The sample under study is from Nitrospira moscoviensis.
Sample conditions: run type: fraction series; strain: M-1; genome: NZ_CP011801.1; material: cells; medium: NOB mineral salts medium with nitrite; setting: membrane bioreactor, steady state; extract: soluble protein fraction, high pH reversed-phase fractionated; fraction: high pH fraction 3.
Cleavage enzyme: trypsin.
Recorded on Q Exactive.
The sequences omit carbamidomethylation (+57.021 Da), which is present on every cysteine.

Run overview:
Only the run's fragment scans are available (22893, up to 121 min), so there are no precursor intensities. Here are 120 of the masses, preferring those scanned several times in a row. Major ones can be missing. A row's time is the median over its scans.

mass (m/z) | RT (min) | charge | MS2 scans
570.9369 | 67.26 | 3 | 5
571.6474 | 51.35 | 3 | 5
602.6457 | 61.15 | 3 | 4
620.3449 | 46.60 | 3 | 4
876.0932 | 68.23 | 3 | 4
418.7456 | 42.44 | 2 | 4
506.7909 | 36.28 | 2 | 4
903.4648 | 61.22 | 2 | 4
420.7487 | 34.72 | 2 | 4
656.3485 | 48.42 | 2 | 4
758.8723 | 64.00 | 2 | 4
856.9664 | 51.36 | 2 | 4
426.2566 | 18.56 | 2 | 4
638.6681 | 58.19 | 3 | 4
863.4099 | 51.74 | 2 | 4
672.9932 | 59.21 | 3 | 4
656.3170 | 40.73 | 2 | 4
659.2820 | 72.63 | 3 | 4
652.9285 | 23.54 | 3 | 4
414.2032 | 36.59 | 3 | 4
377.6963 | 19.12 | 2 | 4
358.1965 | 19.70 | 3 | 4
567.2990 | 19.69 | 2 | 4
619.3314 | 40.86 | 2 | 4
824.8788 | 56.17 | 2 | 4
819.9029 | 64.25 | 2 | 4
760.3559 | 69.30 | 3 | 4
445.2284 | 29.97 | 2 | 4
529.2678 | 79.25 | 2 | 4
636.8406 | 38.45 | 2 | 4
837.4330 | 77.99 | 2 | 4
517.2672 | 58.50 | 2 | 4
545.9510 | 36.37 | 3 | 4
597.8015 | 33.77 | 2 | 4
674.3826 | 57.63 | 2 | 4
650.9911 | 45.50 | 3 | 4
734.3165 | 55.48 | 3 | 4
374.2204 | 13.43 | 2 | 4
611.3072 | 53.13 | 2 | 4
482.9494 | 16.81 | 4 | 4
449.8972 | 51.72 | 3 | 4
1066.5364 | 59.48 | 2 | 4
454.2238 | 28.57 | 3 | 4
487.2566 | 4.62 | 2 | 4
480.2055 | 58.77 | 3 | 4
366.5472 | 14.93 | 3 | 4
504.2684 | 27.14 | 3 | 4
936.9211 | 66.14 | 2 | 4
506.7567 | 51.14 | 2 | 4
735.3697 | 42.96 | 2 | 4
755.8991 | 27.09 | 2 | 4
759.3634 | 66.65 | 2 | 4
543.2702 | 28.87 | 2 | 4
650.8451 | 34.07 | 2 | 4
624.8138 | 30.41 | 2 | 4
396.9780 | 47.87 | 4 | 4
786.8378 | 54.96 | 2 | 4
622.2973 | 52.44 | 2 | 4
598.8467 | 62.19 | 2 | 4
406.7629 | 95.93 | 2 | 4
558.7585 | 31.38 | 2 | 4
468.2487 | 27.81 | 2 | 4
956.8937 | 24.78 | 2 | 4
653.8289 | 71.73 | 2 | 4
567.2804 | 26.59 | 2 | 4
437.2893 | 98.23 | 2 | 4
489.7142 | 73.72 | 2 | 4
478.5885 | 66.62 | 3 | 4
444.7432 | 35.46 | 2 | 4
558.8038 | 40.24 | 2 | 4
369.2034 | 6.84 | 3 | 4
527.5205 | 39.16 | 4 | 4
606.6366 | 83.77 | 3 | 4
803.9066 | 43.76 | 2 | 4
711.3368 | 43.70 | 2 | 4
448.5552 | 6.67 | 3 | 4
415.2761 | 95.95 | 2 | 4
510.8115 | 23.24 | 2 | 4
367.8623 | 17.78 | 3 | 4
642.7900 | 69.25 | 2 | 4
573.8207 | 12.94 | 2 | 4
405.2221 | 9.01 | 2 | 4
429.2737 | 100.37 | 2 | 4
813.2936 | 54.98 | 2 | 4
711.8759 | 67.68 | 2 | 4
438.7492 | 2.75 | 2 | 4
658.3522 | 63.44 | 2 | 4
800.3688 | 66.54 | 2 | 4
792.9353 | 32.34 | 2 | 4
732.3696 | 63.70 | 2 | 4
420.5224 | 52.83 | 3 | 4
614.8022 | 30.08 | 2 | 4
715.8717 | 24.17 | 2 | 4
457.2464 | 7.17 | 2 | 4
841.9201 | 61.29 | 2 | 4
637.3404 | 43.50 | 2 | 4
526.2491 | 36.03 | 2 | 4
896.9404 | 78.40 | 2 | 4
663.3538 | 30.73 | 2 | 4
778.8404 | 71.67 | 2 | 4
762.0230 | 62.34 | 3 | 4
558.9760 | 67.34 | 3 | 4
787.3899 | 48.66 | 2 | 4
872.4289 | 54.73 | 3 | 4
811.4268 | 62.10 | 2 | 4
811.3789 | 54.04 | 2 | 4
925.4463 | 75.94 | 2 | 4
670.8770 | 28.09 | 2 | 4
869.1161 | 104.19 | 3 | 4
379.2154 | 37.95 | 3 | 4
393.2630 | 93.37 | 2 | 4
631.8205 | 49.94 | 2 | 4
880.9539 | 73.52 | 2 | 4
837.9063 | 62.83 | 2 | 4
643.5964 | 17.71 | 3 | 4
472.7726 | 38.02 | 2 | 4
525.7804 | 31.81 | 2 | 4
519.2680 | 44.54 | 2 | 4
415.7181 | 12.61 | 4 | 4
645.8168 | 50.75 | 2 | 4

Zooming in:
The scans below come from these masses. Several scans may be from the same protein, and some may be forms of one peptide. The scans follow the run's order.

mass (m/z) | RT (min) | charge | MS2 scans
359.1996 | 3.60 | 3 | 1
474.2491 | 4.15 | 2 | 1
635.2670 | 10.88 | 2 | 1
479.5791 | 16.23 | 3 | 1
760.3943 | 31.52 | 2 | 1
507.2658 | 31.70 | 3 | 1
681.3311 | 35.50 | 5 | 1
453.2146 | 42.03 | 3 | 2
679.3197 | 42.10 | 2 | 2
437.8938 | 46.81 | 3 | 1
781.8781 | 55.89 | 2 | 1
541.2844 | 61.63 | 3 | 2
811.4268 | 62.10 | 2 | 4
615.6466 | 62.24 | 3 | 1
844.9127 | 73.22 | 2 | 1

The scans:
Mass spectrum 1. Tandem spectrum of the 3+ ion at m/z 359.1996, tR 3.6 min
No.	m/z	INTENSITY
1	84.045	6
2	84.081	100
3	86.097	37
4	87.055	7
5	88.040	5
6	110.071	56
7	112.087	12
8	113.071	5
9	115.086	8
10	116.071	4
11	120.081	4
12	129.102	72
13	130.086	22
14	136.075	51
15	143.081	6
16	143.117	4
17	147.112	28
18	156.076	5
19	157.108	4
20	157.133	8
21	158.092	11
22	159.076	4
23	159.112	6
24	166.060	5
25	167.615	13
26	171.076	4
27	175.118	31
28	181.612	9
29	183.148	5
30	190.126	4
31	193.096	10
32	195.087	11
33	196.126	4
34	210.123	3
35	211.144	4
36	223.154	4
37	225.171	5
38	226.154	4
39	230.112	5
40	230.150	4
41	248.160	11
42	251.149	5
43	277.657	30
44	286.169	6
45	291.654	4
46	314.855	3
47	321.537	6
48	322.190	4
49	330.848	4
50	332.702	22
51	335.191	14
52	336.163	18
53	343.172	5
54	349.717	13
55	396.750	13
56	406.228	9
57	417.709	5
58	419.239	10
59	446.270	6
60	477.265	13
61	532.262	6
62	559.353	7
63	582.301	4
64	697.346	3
Annotation:
y1	147.11
y2	248.16
y3	335.19
y4	406.23
y5	477.27
y7	697.35
y8++	417.71
b3++	190.13
y1-H2O	129.10
y1-NH3	130.09
y2-H2O	230.15
y2-NH3++	116.07
b3-NH3++	181.61
b4-NH3	419.24
b4-NH3++	210.12
b5-NH3	582.30
b5-NH3++	291.65
int(AAS)	230.11
K-NH3 immonium	84.08
L/I immonium	86.10
H immonium	110.07
Y immonium	136.08
Putative peptide: KIHGYAASTK
How sure: 0.99
Close rivals: nothing close
Source protein: C-methyltransferase (NITMOv2_3502, A0A0K2GGB2)

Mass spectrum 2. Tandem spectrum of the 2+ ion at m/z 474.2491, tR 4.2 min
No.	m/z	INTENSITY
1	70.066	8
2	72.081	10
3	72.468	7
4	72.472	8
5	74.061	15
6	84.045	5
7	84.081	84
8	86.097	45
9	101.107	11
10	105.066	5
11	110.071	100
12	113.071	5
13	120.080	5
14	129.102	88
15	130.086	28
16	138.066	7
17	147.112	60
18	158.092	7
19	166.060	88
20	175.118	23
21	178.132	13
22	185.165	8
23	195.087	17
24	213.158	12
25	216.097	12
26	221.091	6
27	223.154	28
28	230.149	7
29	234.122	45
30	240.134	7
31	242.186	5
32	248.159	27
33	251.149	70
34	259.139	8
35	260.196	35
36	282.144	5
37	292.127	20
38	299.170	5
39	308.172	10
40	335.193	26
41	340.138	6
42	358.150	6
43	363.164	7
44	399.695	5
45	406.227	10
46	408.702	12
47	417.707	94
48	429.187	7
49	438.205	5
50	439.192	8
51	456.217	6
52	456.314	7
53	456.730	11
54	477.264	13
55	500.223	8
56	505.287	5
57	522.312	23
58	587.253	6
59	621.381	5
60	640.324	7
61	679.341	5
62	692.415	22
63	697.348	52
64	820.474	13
Against scan 1, the neutral mass is about 128.09 Da lighter. Recurring here: that scan's y1, y2, y3, y4, y5, y7 and y8++.
Annotation:
y1	147.11
y2	248.16
y3	335.19
y4	406.23
y5	477.26
y6	640.32
y7	697.35
y8++	417.71
b2	251.15
b3	308.17
y1-H2O	129.10
y1-NH3	130.09
y2-H2O	230.15
y7-H2O	679.34
y8-H2O++	408.70
a2	223.15
int(HG)	195.09
int(GY)	221.09
int(GYA)	292.13
int(HGY)	358.15
int(GYAA)	363.16
int(HGYA)	429.19
T immonium	74.06
K-NH3 immonium	84.08
L/I immonium	86.10
K immonium	101.11
H immonium	110.07
Putative peptide: IHGYAASTK
How sure: 0.99
Close rivals: nothing close
Source protein: C-methyltransferase (NITMOv2_3502, A0A0K2GGB2)
Looks chimeric with: KQAVPLHR, 2+, precursor 474.79. Ions: y1 175.12, y4 522.31, y5 621.38, y6 692.42, y7 820.47

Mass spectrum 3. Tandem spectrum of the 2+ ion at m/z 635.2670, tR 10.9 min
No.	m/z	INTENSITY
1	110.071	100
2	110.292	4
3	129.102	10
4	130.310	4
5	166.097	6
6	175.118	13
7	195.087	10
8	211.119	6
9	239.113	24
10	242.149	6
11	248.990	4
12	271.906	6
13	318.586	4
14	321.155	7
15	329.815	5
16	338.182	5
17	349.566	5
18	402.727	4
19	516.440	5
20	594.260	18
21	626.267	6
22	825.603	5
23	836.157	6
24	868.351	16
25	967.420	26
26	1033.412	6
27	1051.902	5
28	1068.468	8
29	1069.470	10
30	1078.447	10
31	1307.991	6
Annotation:
y1	175.12
b2	239.11
b3	338.18
y2-NH3	321.16
a2	211.12
parent-H2O++	626.27
H immonium	110.07
Putative peptide: HTVSCEAM(+15.99)YR
How sure: 0.90
Close rivals: nothing close
Source protein: C-methyltransferase (NITMOv2_3502, A0A0K2GGB2)

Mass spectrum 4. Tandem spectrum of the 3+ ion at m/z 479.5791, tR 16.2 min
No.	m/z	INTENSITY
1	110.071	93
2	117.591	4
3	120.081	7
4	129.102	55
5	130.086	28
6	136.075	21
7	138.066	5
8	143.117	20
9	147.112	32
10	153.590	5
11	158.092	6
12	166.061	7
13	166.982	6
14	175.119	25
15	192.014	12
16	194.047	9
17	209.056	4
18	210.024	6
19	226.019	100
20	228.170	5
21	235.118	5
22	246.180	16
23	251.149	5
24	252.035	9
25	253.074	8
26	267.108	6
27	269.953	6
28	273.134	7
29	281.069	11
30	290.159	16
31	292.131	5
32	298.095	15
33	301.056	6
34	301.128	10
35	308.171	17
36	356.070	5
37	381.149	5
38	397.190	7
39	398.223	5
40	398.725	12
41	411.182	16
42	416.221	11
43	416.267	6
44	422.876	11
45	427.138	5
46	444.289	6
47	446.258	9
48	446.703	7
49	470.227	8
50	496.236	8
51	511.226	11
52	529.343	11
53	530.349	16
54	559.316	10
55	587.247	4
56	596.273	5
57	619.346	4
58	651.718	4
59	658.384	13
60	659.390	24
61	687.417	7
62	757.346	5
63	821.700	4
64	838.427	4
Annotation:
y1	147.11
y2	246.18
y4	446.26
y8	838.43
y11+++	422.88
b3	308.17
b7	757.35
b9++	496.24
b11++	596.27
y1-H2O	129.10
y1-NH3	130.09
y2-H2O	228.17
b3-H2O	290.16
a2	143.12
H immonium	110.07
Y immonium	136.08
Putative peptide: GLHYQTGPHAEVK
How sure: 0.90
Close rivals: nothing close
Source protein: dTDP-4-dehydrorhamnose 3,5-epimerase (rmlC, A0A0K2GFQ8)

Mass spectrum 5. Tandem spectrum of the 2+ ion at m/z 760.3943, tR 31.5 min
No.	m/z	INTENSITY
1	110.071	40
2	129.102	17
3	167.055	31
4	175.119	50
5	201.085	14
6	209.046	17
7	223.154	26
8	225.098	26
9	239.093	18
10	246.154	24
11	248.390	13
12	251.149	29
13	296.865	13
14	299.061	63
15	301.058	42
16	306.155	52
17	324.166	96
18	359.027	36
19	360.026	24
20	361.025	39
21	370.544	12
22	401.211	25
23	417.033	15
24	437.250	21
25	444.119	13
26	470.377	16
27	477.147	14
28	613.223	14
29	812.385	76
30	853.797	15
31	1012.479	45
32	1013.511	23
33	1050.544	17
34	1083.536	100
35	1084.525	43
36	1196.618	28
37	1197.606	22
Annotation:
y1	175.12
y3	401.21
y7	812.39
y10	1083.54
y11	1196.62
b3	324.17
b4	437.25
b3-H2O	306.16
int(HL-CO)	223.15
int(SH)	225.10
int(HL)	251.15
H immonium	110.07
Putative peptide: VSHLASLPQGEPER
How sure: 0.90
Close rivals: nothing close
Source protein: Succinate dehydrogenase/fumarate reductase, Fe-S protein subunit (sdhB, A0A0K2GJ86)

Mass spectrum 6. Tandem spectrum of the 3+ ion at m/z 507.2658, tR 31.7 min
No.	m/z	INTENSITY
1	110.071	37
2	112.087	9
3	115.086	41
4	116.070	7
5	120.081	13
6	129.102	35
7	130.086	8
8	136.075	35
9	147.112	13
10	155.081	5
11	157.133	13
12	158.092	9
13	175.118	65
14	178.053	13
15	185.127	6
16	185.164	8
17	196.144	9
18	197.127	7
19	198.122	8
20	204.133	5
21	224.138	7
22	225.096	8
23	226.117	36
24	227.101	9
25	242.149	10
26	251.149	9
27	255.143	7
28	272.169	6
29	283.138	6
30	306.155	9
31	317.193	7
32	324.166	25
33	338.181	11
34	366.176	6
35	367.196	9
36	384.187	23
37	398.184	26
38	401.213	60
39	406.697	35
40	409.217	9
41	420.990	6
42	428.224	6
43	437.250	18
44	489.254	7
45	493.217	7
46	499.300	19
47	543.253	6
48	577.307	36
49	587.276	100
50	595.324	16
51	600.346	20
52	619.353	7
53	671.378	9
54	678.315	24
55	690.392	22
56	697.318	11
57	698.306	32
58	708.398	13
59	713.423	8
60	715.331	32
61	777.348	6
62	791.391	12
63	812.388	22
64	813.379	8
The same neutral mass as scan 5, at another charge and at about the same time. Recurring here: scan 5's b3, b4, y1, y3 and y7.
Annotation:
y1	175.12
y3	401.21
y5	587.28
y6	715.33
y7	812.39
y7++	406.70
b3	324.17
b4	437.25
b6	595.32
b7	708.40
y1-NH3	158.09
y3-NH3	384.19
y6-H2O	697.32
y6-NH3	698.31
y7-NH3++	398.18
b3-H2O	306.16
b6-H2O	577.31
b7-H2O	690.39
int(LA-CO)	157.13
int(LA)	185.13
int(PQ-CO)	198.12
int(SH)	225.10
int(PQ)	226.12
int(EP)	227.10
int(HL)	251.15
int(PQG)	283.14
int(SHL)	338.18
int(SHLA)	409.22
H immonium	110.07
R-NH3 immonium	112.09
Putative peptide: VSHLASLPQGEPER
How sure: 0.99
Close rivals: nothing close
Source protein: Succinate dehydrogenase/fumarate reductase, Fe-S protein subunit (sdhB, A0A0K2GJ86)

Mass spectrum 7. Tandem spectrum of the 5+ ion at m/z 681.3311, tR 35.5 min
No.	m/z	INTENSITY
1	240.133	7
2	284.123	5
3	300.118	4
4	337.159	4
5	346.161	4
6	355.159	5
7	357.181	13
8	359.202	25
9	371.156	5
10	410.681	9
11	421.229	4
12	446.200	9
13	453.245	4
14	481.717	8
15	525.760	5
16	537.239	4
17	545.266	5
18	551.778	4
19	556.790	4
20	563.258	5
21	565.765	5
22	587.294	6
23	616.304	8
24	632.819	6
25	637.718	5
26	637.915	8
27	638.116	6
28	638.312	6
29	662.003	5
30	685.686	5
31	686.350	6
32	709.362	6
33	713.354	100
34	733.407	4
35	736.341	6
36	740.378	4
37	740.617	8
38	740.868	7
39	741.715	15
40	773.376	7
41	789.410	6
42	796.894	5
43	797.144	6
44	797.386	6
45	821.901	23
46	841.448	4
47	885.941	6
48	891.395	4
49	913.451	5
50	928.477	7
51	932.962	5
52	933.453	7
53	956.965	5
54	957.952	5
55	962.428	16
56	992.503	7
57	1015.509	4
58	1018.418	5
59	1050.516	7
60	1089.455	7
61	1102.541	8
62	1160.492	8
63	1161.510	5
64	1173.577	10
Annotation: -
Putative peptide: not identified
Seems to contain ions of: ESPEGAAHQEAAPAAGGVKPSDAVASSSKPAADSPR, 5+, precursor 680.93. Ions: y3 359.20, y5 545.27, y6 616.30, y7 713.35, y8 841.45

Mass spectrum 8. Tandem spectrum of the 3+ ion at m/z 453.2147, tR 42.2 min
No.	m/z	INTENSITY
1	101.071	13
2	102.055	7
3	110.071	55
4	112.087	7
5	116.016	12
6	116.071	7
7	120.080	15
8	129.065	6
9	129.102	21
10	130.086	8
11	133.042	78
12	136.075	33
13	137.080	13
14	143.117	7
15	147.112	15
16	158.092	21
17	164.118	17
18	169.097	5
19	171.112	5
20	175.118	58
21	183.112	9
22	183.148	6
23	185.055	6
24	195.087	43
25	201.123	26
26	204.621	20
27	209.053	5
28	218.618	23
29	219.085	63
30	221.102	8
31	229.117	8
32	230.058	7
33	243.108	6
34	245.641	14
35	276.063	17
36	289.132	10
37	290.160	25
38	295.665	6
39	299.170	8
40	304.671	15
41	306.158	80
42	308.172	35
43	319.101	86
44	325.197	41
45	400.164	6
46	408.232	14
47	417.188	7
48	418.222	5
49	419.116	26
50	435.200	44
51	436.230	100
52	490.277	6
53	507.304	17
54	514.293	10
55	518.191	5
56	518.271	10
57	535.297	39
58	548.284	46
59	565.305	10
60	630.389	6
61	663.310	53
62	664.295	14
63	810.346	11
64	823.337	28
Annotation:
y1	175.12
y2	306.16
y3	435.20
y4	548.28
y5	663.31
y6	823.34
b2	195.09
b3	308.17
b4	436.23
b4++	218.62
b5	535.30
b7	810.35
y1-NH3	158.09
y2-NH3	289.13
y3-H2O	417.19
b3-H2O	290.16
b4-H2O	418.22
b5-NH3	518.27
a4	408.23
a5	507.30
int(GL-CO)	143.12
int(GL)	171.11
int(DI-CO)	201.12
int(DI)	229.12
int(CD)	276.06
int(GLQ)	299.17
int(CDIE)	518.19
Q immonium	101.07
E immonium	102.06
H immonium	110.07
R-NH3 immonium	112.09
C(cam) immonium	133.04
Putative peptide: HGLQVCDIEMR
How sure: 0.99
Close rivals: nothing close
Source protein: C-methyltransferase (NITMOv2_3502, A0A0K2GGB2)

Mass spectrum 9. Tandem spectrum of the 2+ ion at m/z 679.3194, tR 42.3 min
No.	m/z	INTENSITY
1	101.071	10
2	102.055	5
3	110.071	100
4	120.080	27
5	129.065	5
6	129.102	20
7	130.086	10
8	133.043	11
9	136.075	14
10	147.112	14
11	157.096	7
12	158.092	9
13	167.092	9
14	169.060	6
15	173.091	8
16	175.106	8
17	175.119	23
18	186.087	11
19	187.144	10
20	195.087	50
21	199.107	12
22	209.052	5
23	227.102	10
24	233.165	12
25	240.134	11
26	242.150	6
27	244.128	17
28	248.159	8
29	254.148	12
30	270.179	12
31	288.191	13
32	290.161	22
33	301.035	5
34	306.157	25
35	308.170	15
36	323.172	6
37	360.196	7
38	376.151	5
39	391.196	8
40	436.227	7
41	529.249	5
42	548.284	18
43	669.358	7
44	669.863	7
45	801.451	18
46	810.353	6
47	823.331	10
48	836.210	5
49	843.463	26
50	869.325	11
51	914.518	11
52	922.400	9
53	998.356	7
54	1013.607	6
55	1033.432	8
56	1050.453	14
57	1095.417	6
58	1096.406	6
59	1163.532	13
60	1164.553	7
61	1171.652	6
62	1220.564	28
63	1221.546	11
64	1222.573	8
The same neutral mass as scan 8, in a different charge state and at about the same time. Recurring here: that scan's b2, b3, b4, b7, y1, y2, y4 and y6.
Annotation:
y1	175.12
y2	306.16
y4	548.28
y6	823.33
y7	922.40
y8	1050.45
y9	1163.53
y10	1220.56
b2	195.09
b3	308.17
b4	436.23
b7	810.35
y1-NH3	158.09
y8-NH3	1033.43
b3-H2O	290.16
a2	167.09
int(LQ)	242.15
Q immonium	101.07
E immonium	102.06
H immonium	110.07
C(cam) immonium	133.04
Putative peptide: HGLQVCDIEMR
How sure: 0.99
Close rivals: nothing close
Source protein: C-methyltransferase (NITMOv2_3502, A0A0K2GGB2)

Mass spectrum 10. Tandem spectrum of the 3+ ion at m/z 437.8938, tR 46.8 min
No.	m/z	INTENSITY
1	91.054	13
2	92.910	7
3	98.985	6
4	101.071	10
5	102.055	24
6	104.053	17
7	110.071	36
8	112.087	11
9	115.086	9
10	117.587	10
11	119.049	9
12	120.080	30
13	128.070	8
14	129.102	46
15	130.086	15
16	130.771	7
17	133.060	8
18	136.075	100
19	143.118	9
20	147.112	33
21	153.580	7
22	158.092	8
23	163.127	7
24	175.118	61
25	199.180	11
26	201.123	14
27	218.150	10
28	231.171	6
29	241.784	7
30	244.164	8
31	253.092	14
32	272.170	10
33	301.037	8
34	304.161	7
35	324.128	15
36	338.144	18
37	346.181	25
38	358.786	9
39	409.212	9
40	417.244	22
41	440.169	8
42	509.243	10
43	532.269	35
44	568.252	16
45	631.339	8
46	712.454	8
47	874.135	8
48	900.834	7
Annotation:
y1	175.12
y2	304.16
y3	417.24
y4	532.27
y5	631.34
b3	338.14
b5	568.25
y1-NH3	158.09
E immonium	102.06
M immonium	104.05
H immonium	110.07
R-NH3 immonium	112.09
Putative peptide: AEHVMLVDLER
How sure: 0.99
Close rivals: nothing close
Source protein: Para-aminobenzoate synthase component 1 (pabB, A0A0K2GHW7)

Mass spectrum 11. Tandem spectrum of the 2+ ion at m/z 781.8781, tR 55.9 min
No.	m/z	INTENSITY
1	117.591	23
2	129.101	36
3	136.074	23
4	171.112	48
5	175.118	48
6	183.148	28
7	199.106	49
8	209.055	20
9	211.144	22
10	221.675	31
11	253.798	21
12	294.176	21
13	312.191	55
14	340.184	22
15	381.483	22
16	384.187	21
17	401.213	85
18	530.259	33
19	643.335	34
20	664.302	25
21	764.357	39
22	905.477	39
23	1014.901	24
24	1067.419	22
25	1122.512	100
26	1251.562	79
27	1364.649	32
Annotation:
y1	175.12
y3	401.21
y4	530.26
y5	643.34
y7	905.48
y9	1122.51
y10	1251.56
y11	1364.65
b2	199.11
b3	312.19
y3-NH3	384.19
b3-H2O	294.18
a2	171.11
int(PL-CO)	183.15
int(PL)	211.14
int(PLE)	340.18
Y immonium	136.07
Putative peptide: TPLEGCYVIEPER
How sure: 0.99
Close rivals: nothing close
Source protein: dTDP-4-dehydrorhamnose 3,5-epimerase (rmlC, A0A0K2GFQ8)

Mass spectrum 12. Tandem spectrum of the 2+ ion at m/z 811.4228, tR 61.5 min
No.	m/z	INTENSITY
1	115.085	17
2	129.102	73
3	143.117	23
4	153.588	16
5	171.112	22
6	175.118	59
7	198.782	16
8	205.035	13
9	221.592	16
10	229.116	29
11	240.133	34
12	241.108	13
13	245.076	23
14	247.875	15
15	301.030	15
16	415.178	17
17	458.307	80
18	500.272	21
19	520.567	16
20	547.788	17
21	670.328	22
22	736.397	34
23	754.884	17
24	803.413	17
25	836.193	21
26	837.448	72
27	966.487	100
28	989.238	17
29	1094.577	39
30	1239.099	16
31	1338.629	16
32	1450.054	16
Annotation:
y1	175.12
y4	458.31
y6	736.40
y7	837.45
y8	966.49
y9	1094.58
y9++	547.79
y11	1338.63
y13++	754.88
b2	171.11
a2	143.12
int(LD)	229.12
int(DE)	245.08
int(GLDE)	415.18
Putative peptide: LGLDEKETYDALVR
How sure: 0.99
Close rivals: nothing close
Source protein: C-methyltransferase (NITMOv2_3502, A0A0K2GGB2)

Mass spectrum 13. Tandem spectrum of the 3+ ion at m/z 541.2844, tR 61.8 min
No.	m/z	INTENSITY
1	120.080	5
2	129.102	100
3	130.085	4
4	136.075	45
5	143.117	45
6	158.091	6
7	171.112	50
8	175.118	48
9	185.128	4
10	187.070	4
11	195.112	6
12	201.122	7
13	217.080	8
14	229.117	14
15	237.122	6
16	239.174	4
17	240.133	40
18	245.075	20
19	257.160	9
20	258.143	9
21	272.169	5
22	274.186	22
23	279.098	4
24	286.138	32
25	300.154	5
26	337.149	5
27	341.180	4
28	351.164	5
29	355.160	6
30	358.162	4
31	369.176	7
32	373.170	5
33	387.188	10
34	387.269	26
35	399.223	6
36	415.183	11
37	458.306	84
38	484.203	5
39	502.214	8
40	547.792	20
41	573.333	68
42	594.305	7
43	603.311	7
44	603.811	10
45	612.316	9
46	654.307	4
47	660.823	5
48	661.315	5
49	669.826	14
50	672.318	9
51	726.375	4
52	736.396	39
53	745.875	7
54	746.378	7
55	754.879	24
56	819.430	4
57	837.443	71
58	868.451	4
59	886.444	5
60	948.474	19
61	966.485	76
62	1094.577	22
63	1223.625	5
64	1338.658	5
Same neutral mass as scan 12, in a different charge state and at about the same time. Recurring here: that scan's y4, y6, y7, y8, y9, y9++, y11 and y13++.
Annotation:
y1	175.12
y2	274.19
y3	387.27
y4	458.31
y5	573.33
y6	736.40
y7	837.44
y8	966.49
y9	1094.58
y9++	547.79
y10	1223.63
y10++	612.32
y11	1338.66
y11++	669.83
y12++	726.38
y13++	754.88
b2	171.11
b4	399.22
b8	886.44
y1-NH3	158.09
y2-NH3	257.16
y7-H2O	819.43
y8-H2O	948.47
y10-H2O++	603.31
y11-H2O++	660.82
y11-NH3++	661.32
y13-H2O++	745.88
a2	143.12
int(AL)	185.13
int(DA)	187.07
int(LD-CO)	201.12
int(DE-CO)	217.08
int(LD)	229.12
int(EK-H2O)	240.13
int(DE)	245.08
int(EK)	258.14
int(YD)	279.10
int(GLD)	286.14
int(DAL)	300.15
int(DEK-H2O)	355.16
int(LDE)	358.16
int(EKE-H2O)	369.18
int(DEK)	373.17
int(EKE)	387.19
int(GLDE)	415.18
int(DEKE)	502.21
Y immonium	136.08
y10-H2O++ isotope	603.81
y13-H2O++ isotope	746.38
Putative peptide: LGLDEKETYDALVR
How sure: 0.99
Close rivals: nothing close
Source protein: C-methyltransferase (NITMOv2_3502, A0A0K2GGB2)

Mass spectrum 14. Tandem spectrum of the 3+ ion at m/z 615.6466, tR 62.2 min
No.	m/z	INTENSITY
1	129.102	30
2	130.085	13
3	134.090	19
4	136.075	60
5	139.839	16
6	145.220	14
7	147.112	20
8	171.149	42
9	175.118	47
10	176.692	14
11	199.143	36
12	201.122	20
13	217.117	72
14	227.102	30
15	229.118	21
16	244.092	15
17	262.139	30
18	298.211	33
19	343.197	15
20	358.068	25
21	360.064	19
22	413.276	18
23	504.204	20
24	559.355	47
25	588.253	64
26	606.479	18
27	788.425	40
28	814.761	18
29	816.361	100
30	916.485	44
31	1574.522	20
Annotation:
y1	175.12
y5	559.36
y7	788.43
y9	916.49
b5	588.25
b7	816.36
Putative peptide: RGDCVIDIGANDGTLLR
How sure: 0.90
Close rivals: nothing close
Source protein: C-methyltransferase (NITMOv2_3502, A0A0K2GGB2)

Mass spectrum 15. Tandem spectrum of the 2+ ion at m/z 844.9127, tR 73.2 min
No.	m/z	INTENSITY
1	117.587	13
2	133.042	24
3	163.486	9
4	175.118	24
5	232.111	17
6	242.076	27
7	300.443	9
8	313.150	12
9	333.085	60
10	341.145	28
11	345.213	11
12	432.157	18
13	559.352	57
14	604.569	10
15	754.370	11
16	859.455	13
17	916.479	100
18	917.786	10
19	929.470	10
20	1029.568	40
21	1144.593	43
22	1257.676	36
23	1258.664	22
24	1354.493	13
Compared with scan 14, this peptide measures about 156.11 Da lighter. The peaks in common include scan 14's y1, y5 and y9. Moved by the same mass: scan 14's b5 to 432.16 (b4 here).
Annotation:
y1	175.12
y5	559.35
y8	859.46
y9	916.48
y10	1029.57
y11	1144.59
y12	1257.68
b3	333.09
b4	432.16
C(cam) immonium	133.04
Putative peptide: GDCVIDIGANDGTLLR
How sure: 0.99
Close rivals: nothing close
Source protein: C-methyltransferase (NITMOv2_3502, A0A0K2GGB2)

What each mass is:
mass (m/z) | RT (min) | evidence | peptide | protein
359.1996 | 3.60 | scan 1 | KIHGYAASTK | C-methyltransferase (A0A0K2GGB2)
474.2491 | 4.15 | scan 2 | IHGYAASTK | C-methyltransferase (A0A0K2GGB2)
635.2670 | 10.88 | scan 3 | HTVSCEAM(+15.99)YR | C-methyltransferase (A0A0K2GGB2)
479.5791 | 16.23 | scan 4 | GLHYQTGPHAEVK | rmlC
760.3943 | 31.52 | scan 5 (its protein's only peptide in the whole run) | VSHLASLPQGEPER | sdhB (rests on one peptide)
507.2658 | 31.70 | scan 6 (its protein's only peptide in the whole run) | VSHLASLPQGEPER | sdhB (rests on one peptide)
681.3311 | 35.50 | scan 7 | no label | -
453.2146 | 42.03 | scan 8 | HGLQVCDIEMR | C-methyltransferase (A0A0K2GGB2)
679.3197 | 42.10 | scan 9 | HGLQVCDIEMR | C-methyltransferase (A0A0K2GGB2)
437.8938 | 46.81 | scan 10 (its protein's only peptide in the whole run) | AEHVMLVDLER | pabB (rests on one peptide)
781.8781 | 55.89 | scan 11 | TPLEGCYVIEPER | rmlC
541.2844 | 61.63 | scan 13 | LGLDEKETYDALVR | C-methyltransferase (A0A0K2GGB2)
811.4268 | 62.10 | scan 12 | LGLDEKETYDALVR | C-methyltransferase (A0A0K2GGB2)
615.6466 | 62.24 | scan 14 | RGDCVIDIGANDGTLLR | C-methyltransferase (A0A0K2GGB2)
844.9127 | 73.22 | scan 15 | GDCVIDIGANDGTLLR | C-methyltransferase (A0A0K2GGB2)

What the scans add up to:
- Scans 1, 2, 3, 8, 9, 12, 13, 14 and 15: 7 peptides of C-methyltransferase (NITMOv2_3502, A0A0K2GGB2). These scans cover residues 67-76, 107-123, 242-252, 293-306 and 328-337 of its 425 residues.
- Scans 4 and 11: 2 peptides of dTDP-4-dehydrorhamnose 3,5-epimerase (rmlC, A0A0K2GFQ8). These scans cover residues 6-18 and 60-72 of its 184 residues.